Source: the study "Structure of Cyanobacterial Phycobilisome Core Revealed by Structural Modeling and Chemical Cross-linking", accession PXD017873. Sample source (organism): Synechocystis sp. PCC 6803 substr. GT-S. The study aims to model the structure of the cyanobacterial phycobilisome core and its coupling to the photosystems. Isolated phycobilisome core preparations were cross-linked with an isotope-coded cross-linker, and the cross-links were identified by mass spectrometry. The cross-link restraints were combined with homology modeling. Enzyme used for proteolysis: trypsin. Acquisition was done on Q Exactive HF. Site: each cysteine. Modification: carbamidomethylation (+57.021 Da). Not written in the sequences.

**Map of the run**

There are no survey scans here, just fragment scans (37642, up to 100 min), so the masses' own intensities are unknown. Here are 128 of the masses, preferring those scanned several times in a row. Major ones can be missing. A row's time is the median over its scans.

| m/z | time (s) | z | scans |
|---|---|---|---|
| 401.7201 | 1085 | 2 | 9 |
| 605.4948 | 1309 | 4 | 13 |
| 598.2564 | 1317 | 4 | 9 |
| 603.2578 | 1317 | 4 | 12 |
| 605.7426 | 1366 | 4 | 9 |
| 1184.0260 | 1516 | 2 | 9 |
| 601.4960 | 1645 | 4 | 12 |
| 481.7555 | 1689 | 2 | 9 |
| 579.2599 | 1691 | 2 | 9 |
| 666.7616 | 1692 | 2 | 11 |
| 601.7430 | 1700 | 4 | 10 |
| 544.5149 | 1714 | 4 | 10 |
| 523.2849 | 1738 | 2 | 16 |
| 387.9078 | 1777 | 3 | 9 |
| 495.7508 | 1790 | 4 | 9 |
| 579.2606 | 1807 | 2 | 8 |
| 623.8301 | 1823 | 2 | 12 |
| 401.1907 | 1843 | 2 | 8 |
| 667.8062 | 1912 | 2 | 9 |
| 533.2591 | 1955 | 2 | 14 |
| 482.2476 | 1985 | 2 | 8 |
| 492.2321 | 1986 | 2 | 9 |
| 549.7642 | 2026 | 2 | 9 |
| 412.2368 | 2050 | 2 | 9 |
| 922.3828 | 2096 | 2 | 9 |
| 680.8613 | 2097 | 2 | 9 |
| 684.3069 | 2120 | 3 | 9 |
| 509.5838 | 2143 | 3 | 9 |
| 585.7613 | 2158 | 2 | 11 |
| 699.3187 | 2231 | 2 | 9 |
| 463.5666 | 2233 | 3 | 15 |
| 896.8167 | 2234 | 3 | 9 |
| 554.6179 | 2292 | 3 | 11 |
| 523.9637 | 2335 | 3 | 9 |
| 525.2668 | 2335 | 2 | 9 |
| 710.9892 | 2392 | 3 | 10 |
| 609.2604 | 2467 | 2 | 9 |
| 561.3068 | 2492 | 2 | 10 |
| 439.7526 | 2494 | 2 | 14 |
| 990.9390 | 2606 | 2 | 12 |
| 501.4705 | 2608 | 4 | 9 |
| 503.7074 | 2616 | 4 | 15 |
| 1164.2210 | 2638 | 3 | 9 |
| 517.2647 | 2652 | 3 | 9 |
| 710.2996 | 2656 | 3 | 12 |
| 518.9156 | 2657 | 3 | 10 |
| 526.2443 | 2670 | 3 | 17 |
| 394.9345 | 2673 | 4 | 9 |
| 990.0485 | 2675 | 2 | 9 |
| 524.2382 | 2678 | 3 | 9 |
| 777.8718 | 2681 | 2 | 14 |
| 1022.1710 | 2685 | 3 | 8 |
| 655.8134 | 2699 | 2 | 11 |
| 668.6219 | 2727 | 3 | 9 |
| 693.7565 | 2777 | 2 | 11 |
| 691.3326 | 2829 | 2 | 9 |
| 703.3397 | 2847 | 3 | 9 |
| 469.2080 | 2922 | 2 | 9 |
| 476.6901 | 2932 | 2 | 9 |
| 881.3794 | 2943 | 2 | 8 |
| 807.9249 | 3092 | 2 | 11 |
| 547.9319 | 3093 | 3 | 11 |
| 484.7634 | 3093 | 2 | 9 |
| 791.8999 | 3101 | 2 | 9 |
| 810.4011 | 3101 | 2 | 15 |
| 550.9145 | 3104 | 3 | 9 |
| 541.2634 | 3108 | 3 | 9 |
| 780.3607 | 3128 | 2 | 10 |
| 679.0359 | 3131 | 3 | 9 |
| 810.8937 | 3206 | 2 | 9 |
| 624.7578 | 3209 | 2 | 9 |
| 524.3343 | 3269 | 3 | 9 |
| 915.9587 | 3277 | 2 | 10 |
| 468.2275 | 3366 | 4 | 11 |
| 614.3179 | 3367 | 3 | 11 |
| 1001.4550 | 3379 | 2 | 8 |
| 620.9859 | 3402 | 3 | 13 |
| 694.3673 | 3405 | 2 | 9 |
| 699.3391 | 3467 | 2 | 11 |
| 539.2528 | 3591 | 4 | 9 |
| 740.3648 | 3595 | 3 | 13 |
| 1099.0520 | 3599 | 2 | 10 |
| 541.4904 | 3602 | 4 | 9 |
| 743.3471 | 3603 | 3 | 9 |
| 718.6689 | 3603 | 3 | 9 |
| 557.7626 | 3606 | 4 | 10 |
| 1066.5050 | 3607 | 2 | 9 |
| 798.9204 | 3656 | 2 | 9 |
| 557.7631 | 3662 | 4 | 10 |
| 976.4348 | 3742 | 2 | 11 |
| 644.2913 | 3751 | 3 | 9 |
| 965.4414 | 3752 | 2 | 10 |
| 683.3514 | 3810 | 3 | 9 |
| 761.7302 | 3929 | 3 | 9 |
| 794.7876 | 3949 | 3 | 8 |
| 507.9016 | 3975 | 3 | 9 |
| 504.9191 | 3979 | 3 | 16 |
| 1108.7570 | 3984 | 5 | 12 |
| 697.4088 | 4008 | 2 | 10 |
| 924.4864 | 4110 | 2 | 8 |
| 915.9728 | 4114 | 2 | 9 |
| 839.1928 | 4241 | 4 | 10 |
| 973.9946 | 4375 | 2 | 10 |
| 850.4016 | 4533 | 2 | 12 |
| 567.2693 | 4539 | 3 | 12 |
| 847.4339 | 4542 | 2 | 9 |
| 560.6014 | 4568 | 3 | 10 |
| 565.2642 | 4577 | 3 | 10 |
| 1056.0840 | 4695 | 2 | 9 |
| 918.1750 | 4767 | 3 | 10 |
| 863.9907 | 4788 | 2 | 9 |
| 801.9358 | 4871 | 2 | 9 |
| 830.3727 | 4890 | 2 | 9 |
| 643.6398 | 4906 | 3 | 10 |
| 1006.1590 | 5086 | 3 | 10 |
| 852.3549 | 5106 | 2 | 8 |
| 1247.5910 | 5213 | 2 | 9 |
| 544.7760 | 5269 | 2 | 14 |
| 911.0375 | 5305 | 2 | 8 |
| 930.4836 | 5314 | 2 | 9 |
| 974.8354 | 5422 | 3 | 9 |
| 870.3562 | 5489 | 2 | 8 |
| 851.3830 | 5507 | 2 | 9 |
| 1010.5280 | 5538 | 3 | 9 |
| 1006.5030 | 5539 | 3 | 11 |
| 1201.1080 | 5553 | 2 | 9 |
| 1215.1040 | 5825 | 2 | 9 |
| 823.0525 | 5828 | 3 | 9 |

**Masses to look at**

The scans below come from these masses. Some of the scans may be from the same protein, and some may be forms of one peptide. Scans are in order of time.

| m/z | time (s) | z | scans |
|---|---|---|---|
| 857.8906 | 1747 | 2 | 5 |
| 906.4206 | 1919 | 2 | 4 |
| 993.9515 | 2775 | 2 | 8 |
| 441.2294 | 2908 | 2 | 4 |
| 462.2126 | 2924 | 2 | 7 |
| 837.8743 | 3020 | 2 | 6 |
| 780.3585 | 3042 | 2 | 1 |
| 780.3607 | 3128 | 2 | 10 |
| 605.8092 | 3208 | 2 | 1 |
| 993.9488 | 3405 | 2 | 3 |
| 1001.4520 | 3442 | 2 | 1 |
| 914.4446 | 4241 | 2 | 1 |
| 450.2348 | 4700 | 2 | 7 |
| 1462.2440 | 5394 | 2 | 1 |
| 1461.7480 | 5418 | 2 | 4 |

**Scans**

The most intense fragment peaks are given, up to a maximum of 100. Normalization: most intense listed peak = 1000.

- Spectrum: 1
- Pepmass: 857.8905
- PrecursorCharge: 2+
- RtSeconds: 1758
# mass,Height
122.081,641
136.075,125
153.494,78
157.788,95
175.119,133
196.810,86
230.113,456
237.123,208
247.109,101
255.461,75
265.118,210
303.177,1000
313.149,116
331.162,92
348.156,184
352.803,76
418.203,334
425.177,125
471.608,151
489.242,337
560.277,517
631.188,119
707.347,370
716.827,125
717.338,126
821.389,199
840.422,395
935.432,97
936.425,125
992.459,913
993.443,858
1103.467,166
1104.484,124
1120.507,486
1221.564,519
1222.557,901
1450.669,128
What each peak is:
175.12  y1+
303.18  y2+
418.20  y3+
489.24  y4+
560.28  y5+
707.35  y6+
821.39  y7+
935.43  y8+
992.46  y9+
1120.51  y10+
1221.56  y11+
1450.67  y13+
265.12  b2+
716.83  y13-H2O++
247.11  b2-H2O+
348.16  b3-H2O+
237.12  a2+
230.11  TQ internal
313.15  TTQ-H2O internal
331.16  TTQ internal
136.08  imm Y
Proposed peptides: {"YTTQTQGNNFAADQR": "almost certain, 99%"}
Protein: C-phycocyanin alpha subunit (cpcA, Q54715)

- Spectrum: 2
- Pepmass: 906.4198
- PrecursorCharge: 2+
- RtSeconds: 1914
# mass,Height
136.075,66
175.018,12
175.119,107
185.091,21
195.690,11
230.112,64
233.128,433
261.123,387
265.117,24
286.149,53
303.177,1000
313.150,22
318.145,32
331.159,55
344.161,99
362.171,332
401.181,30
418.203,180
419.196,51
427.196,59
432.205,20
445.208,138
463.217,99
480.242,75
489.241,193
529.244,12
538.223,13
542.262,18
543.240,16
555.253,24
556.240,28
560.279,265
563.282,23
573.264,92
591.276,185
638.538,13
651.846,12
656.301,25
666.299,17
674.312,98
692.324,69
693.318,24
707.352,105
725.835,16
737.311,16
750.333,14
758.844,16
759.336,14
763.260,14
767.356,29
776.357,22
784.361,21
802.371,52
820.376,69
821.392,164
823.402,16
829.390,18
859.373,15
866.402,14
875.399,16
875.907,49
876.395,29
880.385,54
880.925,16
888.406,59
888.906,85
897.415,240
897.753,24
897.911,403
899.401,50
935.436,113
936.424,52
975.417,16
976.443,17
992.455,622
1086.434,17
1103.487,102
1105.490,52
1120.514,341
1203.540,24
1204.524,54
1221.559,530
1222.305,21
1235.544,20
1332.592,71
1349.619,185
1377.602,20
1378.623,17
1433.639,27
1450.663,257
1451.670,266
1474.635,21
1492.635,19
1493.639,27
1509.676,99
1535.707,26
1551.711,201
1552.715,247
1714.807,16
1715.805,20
Compared with scan 1, the neutral mass is about 97.06 Da heavier. Recurring here: scan 1's y5+, y6+, y7+, y8+, y9+, y10+, y11+ and y13+. Moved by the same mass: that scan's b2+ to 362.17 (b3+ here).
What each peak is:
175.12  y1+
303.18  y2+
418.20  y3+
489.24  y4+
560.28  y5+
707.35  y6+
821.39  y7+
935.44  y8+
992.46  y9+
1120.51  y10+
1221.56  y11+
1349.62  y12+
1450.66  y13+
725.84  y13++
1551.71  y14+
776.36  y14++
261.12  b2+
362.17  b3+
463.22  b4+
591.28  b5+
692.32  b6+
820.38  b7+
1105.49  b10+
286.15  y2-NH3+
401.18  y3-NH3+
542.26  y5-H2O+
975.42  y9-NH3+
1103.49  y10-NH3+
1203.54  y11-H2O+
1204.52  y11-NH3+
1332.59  y12-NH3+
1433.64  y13-NH3+
767.36  y14-H2O++
344.16  b3-H2O+
445.21  b4-H2O+
573.26  b5-H2O+
674.31  b6-H2O+
802.37  b7-H2O+
1235.54  b11-NH3+
1377.60  b13-NH3+
1492.64  b14-NH3+
233.13  a2+
563.28  a5+
897.42  p-H2O++
897.91  p-NH3++
230.11  TQ internal
265.12  YT internal
313.15  TTQ-H2O internal
331.16  TTQ internal
136.08  imm Y
1451.67  y13+ iso1
1493.64  b14-NH3+ iso1
1552.72  y14+ iso1
Proposed peptides: {"PYTTQTQGNNFAADQR": "almost certain, 99%"}
Protein: C-phycocyanin alpha subunit (cpcA, Q54715)

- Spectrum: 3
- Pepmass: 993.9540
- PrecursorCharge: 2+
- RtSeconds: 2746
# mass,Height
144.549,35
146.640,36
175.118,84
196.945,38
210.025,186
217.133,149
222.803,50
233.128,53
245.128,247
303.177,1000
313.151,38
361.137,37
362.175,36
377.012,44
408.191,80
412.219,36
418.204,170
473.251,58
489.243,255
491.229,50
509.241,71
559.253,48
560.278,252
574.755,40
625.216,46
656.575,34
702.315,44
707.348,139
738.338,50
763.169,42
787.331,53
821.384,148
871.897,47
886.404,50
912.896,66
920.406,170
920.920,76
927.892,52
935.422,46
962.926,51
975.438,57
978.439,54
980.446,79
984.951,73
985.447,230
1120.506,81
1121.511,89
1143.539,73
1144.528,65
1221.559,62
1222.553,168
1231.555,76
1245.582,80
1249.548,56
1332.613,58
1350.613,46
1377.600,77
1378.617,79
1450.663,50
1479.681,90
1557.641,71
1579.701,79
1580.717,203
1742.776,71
Compared with scan 2, this peptide measures about 175.07 Da heavier. Shared peaks include that scan's y2+, y3+, y4+, y5+, y6+, y7+, y8+ and y10+.
What each peak is:
175.12  y1+
303.18  y2+
418.20  y3+
489.24  y4+
560.28  y5+
707.35  y6+
821.38  y7+
935.42  y8+
1120.51  y10+
1249.55  y11+
1377.60  y12+
1579.70  y14+
1742.78  y15+
871.90  y15++
920.41  y16++
245.13  b2+
408.19  b3+
509.24  b4+
738.34  b6+
975.44  y9-NH3+
1231.56  y11-H2O+
491.23  b4-H2O+
978.44  b8-NH3+
217.13  a2+
984.95  p-H2O++
985.45  p-NH3++
1121.51  y10+ iso1
Proposed peptides: {"FPYTTQT(+27.99)QGNNFAADQR": "highly likely, 85%"}
Protein: C-phycocyanin alpha subunit (cpcA, Q54715)

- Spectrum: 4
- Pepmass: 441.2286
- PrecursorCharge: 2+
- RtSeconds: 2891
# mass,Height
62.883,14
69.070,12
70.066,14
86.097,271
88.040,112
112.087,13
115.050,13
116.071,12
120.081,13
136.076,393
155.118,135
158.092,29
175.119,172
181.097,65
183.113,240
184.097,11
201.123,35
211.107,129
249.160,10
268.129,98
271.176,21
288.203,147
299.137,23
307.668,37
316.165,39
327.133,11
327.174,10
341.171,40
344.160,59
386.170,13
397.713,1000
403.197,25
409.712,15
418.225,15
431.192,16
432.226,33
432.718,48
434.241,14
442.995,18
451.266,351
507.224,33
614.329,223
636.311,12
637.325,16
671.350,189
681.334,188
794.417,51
What each peak is:
175.12  y1+
288.20  y2+
451.27  y3+
614.33  y4+
307.67  y4++
671.35  y5+
211.11  b2+
268.13  b3+
431.19  b4+
158.09  y1-NH3+
271.18  y2-NH3+
434.24  y3-NH3+
183.11  a2+
403.20  a4+
432.23  p-H2O++
432.72  p-NH3++
299.14  YY-CO internal
327.13  YY internal
86.10  imm L/I
112.09  imm R-NH3
136.08  imm Y
Proposed peptides: {"D(-18.01)IGYYLR": "highly likely, 90%"}
Protein: C-phycocyanin alpha subunit (cpcA, Q54715)

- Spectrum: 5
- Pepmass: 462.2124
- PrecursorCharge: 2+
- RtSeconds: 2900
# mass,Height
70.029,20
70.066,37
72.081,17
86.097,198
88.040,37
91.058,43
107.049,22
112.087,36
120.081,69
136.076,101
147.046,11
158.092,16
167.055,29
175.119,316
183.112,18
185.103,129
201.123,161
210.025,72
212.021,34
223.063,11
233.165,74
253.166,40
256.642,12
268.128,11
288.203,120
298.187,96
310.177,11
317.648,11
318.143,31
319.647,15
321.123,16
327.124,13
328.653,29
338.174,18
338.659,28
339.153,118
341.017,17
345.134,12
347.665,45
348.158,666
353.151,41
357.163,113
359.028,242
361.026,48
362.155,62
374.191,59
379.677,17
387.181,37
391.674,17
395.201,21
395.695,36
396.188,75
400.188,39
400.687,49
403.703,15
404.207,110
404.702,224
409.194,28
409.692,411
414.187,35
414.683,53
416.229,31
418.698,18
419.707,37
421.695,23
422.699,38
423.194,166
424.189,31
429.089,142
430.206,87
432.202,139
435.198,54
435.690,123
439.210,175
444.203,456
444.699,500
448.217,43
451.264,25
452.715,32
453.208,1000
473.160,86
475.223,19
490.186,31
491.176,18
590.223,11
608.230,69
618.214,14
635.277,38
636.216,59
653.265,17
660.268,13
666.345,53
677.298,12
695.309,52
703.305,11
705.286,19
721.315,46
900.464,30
What each peak is: none
Proposed peptides: unassigned

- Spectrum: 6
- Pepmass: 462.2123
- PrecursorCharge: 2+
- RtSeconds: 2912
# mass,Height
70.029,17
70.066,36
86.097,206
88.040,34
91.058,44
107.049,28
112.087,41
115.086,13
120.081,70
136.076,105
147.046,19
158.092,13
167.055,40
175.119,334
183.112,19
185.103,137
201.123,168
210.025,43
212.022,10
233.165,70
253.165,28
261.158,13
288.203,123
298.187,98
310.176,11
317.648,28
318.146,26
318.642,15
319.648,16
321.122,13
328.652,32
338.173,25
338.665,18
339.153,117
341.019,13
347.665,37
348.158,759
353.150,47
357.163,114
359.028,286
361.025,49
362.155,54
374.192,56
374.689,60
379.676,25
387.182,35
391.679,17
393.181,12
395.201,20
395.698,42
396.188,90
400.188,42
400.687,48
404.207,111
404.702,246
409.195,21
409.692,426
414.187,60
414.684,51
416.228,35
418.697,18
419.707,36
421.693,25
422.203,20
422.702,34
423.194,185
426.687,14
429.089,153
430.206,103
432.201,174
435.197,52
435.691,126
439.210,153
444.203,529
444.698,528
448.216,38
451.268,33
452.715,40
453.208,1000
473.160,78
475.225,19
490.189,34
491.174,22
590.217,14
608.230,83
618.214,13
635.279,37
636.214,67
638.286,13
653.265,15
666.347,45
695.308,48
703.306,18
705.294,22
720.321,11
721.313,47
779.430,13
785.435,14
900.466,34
What each peak is: none
Proposed peptides: unknown

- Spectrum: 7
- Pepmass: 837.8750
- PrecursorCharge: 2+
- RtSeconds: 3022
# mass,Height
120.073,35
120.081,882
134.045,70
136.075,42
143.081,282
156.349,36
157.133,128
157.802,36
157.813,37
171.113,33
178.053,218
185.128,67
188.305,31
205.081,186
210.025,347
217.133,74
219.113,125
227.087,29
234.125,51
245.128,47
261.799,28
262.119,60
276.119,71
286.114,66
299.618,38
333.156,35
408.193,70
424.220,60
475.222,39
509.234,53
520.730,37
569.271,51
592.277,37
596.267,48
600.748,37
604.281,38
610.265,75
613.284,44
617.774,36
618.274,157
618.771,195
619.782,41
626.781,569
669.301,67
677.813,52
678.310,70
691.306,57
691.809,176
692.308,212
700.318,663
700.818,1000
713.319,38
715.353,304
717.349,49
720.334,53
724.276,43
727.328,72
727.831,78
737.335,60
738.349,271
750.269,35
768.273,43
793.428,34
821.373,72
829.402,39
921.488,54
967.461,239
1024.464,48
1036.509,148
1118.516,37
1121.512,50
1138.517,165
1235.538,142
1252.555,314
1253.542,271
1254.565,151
Against scan 3, the neutral mass is about 312.16 Da lighter. Shared peaks include that scan's b2+, b3+, b4+ and b6+.
What each peak is:
134.05  y1+
205.08  y2+
276.12  y3+
245.13  b2+
408.19  b3+
509.23  b4+
738.35  b6+
967.46  b8+
1024.46  b9+
1138.52  b10+
1252.56  b11+
592.28  b5-H2O+
720.33  b6-H2O+
821.37  b7-H2O+
1235.54  b11-NH3+
217.13  a2+
286.11  GNN internal
333.16  NFA internal
120.08  imm F
136.08  imm Y
Proposed peptides: {"FPYTTQTQGNNFAAD": "almost certain, 99%"}
Protein: C-phycocyanin alpha subunit (cpcA, Q54715)

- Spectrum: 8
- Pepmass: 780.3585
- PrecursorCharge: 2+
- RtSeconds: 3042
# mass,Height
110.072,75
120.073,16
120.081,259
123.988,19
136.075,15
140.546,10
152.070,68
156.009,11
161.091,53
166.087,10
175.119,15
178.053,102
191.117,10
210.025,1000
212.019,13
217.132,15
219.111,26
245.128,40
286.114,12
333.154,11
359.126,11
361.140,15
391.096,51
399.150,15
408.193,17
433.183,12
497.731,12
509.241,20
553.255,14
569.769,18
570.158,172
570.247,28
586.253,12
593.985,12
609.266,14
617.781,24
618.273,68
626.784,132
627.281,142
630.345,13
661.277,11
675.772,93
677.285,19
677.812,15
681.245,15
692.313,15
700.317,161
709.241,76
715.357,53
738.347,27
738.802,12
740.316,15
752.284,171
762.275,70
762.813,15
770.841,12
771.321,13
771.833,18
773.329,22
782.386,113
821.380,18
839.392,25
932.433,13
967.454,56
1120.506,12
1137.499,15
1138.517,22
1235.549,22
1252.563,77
Compared with scan 7, the neutral mass is about 115.03 Da lighter. Recurring here: that scan's b2+, b3+, b4+, b6+, b8+, b10+ and b11+. Moved by the same mass: scan 7's y3+ to 161.09 (y2+ here).
What each peak is:
161.09  y2+
245.13  b2+
408.19  b3+
509.24  b4+
738.35  b6+
839.39  b7+
967.45  b8+
1138.52  b10+
1252.56  b11+
821.38  b7-H2O+
1120.51  b10-H2O+
217.13  a2+
120.08  imm F
136.08  imm Y
Proposed peptides: {"FPYTTQTQGNNFAA": "almost certain, 98%"}
Protein: C-phycocyanin alpha subunit (cpcA, Q54715)

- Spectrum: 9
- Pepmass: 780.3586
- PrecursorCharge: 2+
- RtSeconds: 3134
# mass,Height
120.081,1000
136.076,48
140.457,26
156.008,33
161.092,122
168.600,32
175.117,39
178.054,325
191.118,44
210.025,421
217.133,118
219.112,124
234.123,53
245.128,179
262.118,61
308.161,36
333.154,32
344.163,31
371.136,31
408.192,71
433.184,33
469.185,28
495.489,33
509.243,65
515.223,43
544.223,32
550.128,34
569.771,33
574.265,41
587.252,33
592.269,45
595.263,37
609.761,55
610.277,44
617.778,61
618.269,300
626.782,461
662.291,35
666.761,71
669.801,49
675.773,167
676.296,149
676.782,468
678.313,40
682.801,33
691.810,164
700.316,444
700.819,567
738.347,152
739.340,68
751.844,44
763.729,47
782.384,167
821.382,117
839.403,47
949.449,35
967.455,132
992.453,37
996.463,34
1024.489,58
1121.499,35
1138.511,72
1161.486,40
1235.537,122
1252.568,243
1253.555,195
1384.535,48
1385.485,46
The same precursor as scan 8, but 2 min later. The peaks in common include scan 8's b3+, b4+, b6+, b7+, b8+, b10+, b11+ and y2+.
What each peak is:
161.09  y2+
308.16  y3+
245.13  b2+
408.19  b3+
509.24  b4+
610.28  b5+
738.35  b6+
839.40  b7+
967.46  b8+
1024.49  b9+
1138.51  b10+
1252.57  b11+
592.27  b5-H2O+
821.38  b7-H2O+
949.45  b8-H2O+
1121.50  b10-NH3+
1235.54  b11-NH3+
217.13  a2+
333.15  NFA internal
433.18  GNNF internal
120.08  imm F
136.08  imm Y
Proposed peptides: {"FPYTTQTQGNNFAA": "almost certain, 98%"}
Protein: C-phycocyanin alpha subunit (cpcA, Q54715)

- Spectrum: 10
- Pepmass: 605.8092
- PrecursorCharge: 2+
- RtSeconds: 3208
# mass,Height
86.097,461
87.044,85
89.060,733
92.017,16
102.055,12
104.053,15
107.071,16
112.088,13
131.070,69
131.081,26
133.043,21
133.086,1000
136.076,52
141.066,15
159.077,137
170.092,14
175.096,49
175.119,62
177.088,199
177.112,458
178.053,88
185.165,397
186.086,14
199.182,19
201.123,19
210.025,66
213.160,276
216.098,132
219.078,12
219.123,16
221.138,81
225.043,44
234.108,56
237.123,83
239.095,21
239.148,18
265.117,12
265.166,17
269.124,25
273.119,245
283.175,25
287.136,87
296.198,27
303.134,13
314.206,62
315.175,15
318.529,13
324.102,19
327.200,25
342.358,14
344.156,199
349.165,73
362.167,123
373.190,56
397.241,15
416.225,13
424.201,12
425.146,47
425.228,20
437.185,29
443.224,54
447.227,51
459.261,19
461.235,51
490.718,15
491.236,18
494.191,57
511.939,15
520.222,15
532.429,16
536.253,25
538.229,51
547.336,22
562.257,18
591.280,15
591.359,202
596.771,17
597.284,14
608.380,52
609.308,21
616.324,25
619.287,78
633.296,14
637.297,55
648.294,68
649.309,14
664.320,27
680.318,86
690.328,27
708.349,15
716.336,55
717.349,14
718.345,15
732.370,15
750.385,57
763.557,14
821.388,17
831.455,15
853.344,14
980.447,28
What each peak is:
177.09  y2+
234.11  y3+
362.17  y5+
461.24  y6+
213.16  b2+
314.21  b3+
637.30  b5+
750.39  b6+
159.08  y2-H2O+
216.10  y3-H2O+
273.12  y4-H2O+
344.16  y5-H2O+
443.22  y6-H2O+
716.34  y8-H2O+
980.45  y10-H2O+
296.20  b3-H2O+
459.26  b4-H2O+
619.29  b5-H2O+
732.37  b6-H2O+
185.17  a2+
609.31  a5+
186.09  AGG internal
287.14  AGGT internal
373.19  CLV internal
425.15  TYC internal
437.19  YCL internal
536.25  YCLV internal
538.23  TYCL internal
86.10  imm L/I
133.04  imm C(cam)
136.08  imm Y
Proposed peptides: {"IVTYCLVAGGTG": "almost certain, 99%"}
Protein: C-phycocyanin alpha subunit (cpcA, Q54715)

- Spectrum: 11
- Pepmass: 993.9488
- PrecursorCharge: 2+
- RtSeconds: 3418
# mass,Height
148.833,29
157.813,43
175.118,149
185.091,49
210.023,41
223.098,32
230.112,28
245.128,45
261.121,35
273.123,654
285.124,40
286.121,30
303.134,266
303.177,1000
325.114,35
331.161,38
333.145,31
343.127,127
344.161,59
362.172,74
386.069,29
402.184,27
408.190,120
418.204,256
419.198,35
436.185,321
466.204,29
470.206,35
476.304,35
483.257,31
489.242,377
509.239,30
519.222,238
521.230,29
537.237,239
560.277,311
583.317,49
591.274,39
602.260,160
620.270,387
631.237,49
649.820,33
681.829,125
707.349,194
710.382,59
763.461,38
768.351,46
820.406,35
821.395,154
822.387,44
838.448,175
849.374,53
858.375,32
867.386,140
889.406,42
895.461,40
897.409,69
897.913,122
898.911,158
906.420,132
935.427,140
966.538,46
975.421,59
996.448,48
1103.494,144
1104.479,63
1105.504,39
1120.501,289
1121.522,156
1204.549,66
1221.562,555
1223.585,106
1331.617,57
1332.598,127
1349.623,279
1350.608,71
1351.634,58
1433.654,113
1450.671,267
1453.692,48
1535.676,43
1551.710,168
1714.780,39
Same precursor as scan 3, but 11 min later. A modification may sit on another residue here, which would move the fragments between the two sites. Shared peaks include scan 3's y2+, y3+, y4+, y5+, y6+, y7+, y8+ and y10+.
What each peak is:
175.12  y1+
303.18  y2+
418.20  y3+
489.24  y4+
560.28  y5+
707.35  y6+
821.40  y7+
935.43  y8+
1120.50  y10+
1221.56  y11+
1349.62  y12+
1450.67  y13+
1551.71  y14+
1714.78  y15+
906.42  y16++
273.12  b2+
436.19  b3+
537.24  b4+
867.39  b7+
975.42  y9-NH3+
1103.49  y10-NH3+
1204.55  y11-NH3+
1331.62  y12-H2O+
1332.60  y12-NH3+
1433.65  y13-NH3+
897.41  y16-H2O++
897.91  y16-NH3++
519.22  b4-H2O+
620.27  b5-H2O+
849.37  b7-H2O+
245.13  a2+
408.19  a3+
509.24  a4+
230.11  TQ internal
261.12  PY internal
331.16  TTQ internal
344.16  PYT-H2O internal
362.17  PYT internal
591.27  PYTTQ internal
Proposed peptides: {"(+27.99)-FPYTTQTQGNNFAADQR": "highly likely, 90%"}
Protein: C-phycocyanin alpha subunit (cpcA, Q54715)

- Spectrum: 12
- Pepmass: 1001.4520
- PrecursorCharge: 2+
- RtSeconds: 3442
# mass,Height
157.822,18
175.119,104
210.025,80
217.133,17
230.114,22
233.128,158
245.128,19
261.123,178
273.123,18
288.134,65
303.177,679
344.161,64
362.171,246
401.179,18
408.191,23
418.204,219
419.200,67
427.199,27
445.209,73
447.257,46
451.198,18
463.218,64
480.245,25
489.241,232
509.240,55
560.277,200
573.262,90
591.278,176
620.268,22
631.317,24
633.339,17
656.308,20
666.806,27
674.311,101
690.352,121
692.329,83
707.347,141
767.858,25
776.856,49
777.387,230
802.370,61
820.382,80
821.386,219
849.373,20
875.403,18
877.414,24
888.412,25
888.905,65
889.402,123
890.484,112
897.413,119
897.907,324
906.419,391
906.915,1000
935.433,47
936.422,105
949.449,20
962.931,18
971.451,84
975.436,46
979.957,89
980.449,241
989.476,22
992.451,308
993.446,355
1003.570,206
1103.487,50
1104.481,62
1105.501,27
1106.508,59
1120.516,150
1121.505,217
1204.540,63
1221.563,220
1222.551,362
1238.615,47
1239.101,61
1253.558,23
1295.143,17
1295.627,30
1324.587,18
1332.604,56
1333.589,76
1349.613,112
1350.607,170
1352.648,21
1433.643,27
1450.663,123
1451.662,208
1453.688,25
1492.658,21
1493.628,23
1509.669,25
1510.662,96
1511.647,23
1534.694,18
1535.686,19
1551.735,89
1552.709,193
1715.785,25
Compared with scan 3, this peptide measures about 15.00 Da heavier. Recurring here: scan 3's y2+, y3+, y4+, y5+, y6+, y7+, y8+ and y10+.
What each peak is:
175.12  y1+
303.18  y2+
418.20  y3+
489.24  y4+
560.28  y5+
707.35  y6+
821.39  y7+
935.43  y8+
992.45  y9+
1120.52  y10+
1221.56  y11+
1349.61  y12+
1450.66  y13+
906.42  y16++
288.13  b2+
451.20  b3+
401.18  y3-NH3+
975.44  y9-NH3+
1103.49  y10-NH3+
1204.54  y11-NH3+
666.81  y12-NH3++
1433.64  y13-NH3+
1534.69  y14-NH3+
849.37  y15-NH3++
897.41  y16-H2O++
897.91  y16-NH3++
230.11  TQ internal
233.13  PY-CO internal
261.12  PY internal
344.16  PYT-H2O internal
362.17  PYT internal
463.22  PYTT internal
591.28  PYTTQ internal
692.33  PYTTQT internal
993.45  y9+ iso1
1104.48  y10-NH3+ iso1
1350.61  y12+ iso1
1451.66  y13+ iso1
1535.69  y14-NH3+ iso1
Proposed peptides: {"(+43.01)-FPYTTQTQGNNFAADQR": "highly likely, 90%"}
Protein: C-phycocyanin alpha subunit (cpcA, Q54715)

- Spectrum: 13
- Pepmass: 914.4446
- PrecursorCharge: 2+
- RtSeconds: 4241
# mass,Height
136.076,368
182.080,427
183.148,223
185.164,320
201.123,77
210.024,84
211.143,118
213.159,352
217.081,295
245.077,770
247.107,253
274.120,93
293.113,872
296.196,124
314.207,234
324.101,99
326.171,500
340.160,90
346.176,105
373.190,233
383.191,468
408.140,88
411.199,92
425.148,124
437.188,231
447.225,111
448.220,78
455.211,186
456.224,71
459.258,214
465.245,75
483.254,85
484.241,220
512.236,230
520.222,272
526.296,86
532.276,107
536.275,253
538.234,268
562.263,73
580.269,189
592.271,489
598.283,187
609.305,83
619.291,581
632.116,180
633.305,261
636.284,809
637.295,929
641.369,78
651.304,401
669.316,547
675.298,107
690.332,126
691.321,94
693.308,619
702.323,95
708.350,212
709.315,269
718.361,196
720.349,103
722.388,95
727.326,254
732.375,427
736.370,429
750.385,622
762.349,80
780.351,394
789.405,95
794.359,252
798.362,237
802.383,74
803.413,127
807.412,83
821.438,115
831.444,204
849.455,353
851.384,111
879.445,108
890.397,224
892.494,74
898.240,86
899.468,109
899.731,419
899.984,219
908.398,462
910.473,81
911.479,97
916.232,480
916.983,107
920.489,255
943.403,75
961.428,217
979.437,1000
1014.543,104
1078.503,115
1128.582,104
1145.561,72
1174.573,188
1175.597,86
Relative to scan 10, the neutral mass is about 617.27 Da heavier. Recurring here: that scan's b2+, b3+, b5+ and b6+. Moved by the same mass: that scan's y2+ to 794.36 (y7+ here), y3+ to 851.38 (y8+ here), y5+ to 979.44 (y10+ here), y6+ to 1078.50 (y11+ here).
What each peak is:
182.08  y1+
636.28  y5+
693.31  y6+
794.36  y7+
851.38  y8+
908.40  y9+
979.44  y10+
1078.50  y11+
213.16  b2+
314.21  b3+
637.30  b5+
750.39  b6+
849.46  b7+
920.49  b8+
293.11  y2-H2O+
408.14  y3-H2O+
675.30  y6-H2O+
890.40  y9-H2O+
961.43  y10-H2O+
296.20  b3-H2O+
459.26  b4-H2O+
619.29  b5-H2O+
732.38  b6-H2O+
831.44  b7-H2O+
185.16  a2+
609.31  a5+
722.39  a6+
892.49  a8+
183.15  PL-CO internal
201.12  VT internal
211.14  PL internal
217.08  DE-CO internal
245.08  DE internal
274.12  CL internal
324.10  YC internal
326.17  PLD internal
373.19  CLV internal
383.19  GPLD internal
425.15  TYC internal
437.19  YCL internal
455.21  PLDE internal
538.23  TYCL internal
136.08  imm Y
Proposed peptides: {"IVTYCLVAGGTGPLDEY": "almost certain, 99%"}
Protein: C-phycocyanin alpha subunit (cpcA, Q54715)

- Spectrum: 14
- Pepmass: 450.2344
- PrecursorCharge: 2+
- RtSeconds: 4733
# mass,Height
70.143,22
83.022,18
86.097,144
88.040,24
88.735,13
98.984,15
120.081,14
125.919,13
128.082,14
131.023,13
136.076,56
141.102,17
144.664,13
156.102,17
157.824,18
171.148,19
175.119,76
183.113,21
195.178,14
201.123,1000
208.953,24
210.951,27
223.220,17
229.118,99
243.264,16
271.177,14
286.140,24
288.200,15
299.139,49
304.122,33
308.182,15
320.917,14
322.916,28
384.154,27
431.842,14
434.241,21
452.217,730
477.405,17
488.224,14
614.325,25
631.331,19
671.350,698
Against scan 4, this peptide measures about 18.01 Da heavier. The peaks in common include that scan's y1+, y2+, y4+ and y5+. Moved by the same mass: that scan's b2+ to 229.12, b3+ to 286.14.
What each peak is:
175.12  y1+
288.20  y2+
614.33  y4+
671.35  y5+
229.12  b2+
286.14  b3+
271.18  y2-NH3+
434.24  y3-NH3+
88.04  a1+
201.12  a2+
384.15  GYY internal
86.10  imm L/I
136.08  imm Y
Proposed peptides: {"DIGYYLR": "highly likely, 90%"}
Protein: C-phycocyanin alpha subunit (cpcA, Q54715)

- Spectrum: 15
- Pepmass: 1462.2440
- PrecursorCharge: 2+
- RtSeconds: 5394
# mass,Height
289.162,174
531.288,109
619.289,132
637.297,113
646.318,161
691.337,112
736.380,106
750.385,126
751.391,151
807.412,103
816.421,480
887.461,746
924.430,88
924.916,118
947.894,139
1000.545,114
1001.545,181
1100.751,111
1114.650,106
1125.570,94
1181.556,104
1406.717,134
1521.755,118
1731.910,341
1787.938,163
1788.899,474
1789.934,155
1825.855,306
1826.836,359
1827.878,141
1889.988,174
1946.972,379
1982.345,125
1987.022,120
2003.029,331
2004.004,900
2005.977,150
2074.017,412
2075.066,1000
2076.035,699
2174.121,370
What each peak is: none
Proposed peptides: not identified

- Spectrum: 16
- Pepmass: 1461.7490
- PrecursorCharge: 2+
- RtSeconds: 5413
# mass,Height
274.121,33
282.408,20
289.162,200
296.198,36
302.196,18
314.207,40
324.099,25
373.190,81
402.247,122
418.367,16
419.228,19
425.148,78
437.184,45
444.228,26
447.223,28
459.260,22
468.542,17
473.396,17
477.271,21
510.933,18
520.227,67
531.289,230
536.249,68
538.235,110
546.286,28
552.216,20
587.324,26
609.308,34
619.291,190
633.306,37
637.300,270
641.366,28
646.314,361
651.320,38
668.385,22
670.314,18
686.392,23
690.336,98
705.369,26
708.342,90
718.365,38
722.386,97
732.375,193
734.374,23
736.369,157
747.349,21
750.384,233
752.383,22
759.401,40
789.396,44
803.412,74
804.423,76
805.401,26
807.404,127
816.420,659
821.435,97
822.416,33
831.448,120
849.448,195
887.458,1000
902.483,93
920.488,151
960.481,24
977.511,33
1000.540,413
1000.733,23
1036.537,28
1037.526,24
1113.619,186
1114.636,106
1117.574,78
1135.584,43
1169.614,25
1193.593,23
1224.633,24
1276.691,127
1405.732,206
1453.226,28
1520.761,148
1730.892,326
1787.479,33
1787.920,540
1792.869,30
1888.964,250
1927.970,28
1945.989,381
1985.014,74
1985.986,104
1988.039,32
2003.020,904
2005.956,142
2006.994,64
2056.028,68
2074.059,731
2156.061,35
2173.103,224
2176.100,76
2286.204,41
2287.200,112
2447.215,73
Against scan 13, this peptide measures about 1094.61 Da heavier. The peaks in common include that scan's b3+, b5+, b6+, b7+ and b8+. Shifted by that mass: that scan's y1+ to 1276.69 (y11+ here), y5+ to 1730.89 (y15+ here), y6+ to 1787.92 (y16+ here), y7+ to 1888.96 (y17+ here), y8+ to 1945.99 (y18+ here).
What each peak is:
289.16  y2+
402.25  y3+
531.29  y4+
646.31  y5+
759.40  y6+
816.42  y7+
887.46  y8+
1000.54  y9+
1113.62  y10+
1276.69  y11+
1405.73  y12+
1520.76  y13+
1730.89  y15+
1787.92  y16+
1888.96  y17+
1945.99  y18+
2003.02  y19+
2074.06  y20+
1037.53  y20++
2173.10  y21+
2286.20  y22+
314.21  b3+
477.27  b4+
637.30  b5+
750.38  b6+
849.45  b7+
920.49  b8+
977.51  b9+
1135.58  b11+
1927.97  y18-H2O+
1985.01  y19-H2O+
1985.99  y19-NH3+
2056.03  y20-H2O+
296.20  b3-H2O+
459.26  b4-H2O+
619.29  b5-H2O+
732.38  b6-H2O+
831.45  b7-H2O+
902.48  b8-H2O+
1117.57  b11-H2O+
609.31  a5+
722.39  a6+
1453.23  p-NH3++
274.12  CL internal
324.10  YC internal
373.19  CLV internal
425.15  TYC internal
437.18  YCL internal
444.23  CLVA internal
536.25  YCLV internal
538.24  TYCL internal
Proposed peptides: {"IVTYCLVAGGTGPLDEYLIAGIDEINR": "almost certain, 99%"}
Protein: C-phycocyanin alpha subunit (cpcA, Q54715)

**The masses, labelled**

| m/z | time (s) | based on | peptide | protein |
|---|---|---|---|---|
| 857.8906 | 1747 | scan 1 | YTTQTQGNNFAADQR | cpcA |
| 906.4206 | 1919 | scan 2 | PYTTQTQGNNFAADQR | cpcA |
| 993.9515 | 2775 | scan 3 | FPYTTQT(+27.99)QGNNFAADQR | cpcA |
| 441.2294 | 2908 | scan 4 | D(-18.01)IGYYLR | cpcA |
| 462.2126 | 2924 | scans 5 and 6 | no label | - |
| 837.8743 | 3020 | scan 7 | FPYTTQTQGNNFAAD | cpcA |
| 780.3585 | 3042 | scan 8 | FPYTTQTQGNNFAA | cpcA |
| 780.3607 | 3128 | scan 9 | FPYTTQTQGNNFAA | cpcA |
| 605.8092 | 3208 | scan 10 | IVTYCLVAGGTG | cpcA |
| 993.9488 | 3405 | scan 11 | (+27.99)-FPYTTQTQGNNFAADQR | cpcA |
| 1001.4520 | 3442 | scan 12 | (+43.01)-FPYTTQTQGNNFAADQR | cpcA |
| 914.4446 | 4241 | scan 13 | IVTYCLVAGGTGPLDEY | cpcA |
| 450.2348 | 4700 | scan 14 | DIGYYLR | cpcA |
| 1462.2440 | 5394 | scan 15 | no label | - |
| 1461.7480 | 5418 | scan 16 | IVTYCLVAGGTGPLDEYLIAGIDEINR | cpcA |

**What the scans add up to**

- Scans 1, 2, 3, 4, 7, 8, 9, 10, 11, 12, 13, 14 and 16: 9 peptides of C-phycocyanin alpha subunit (cpcA, Q54715). These scans cover residues 63-79 and 87-120 of its 162 residues.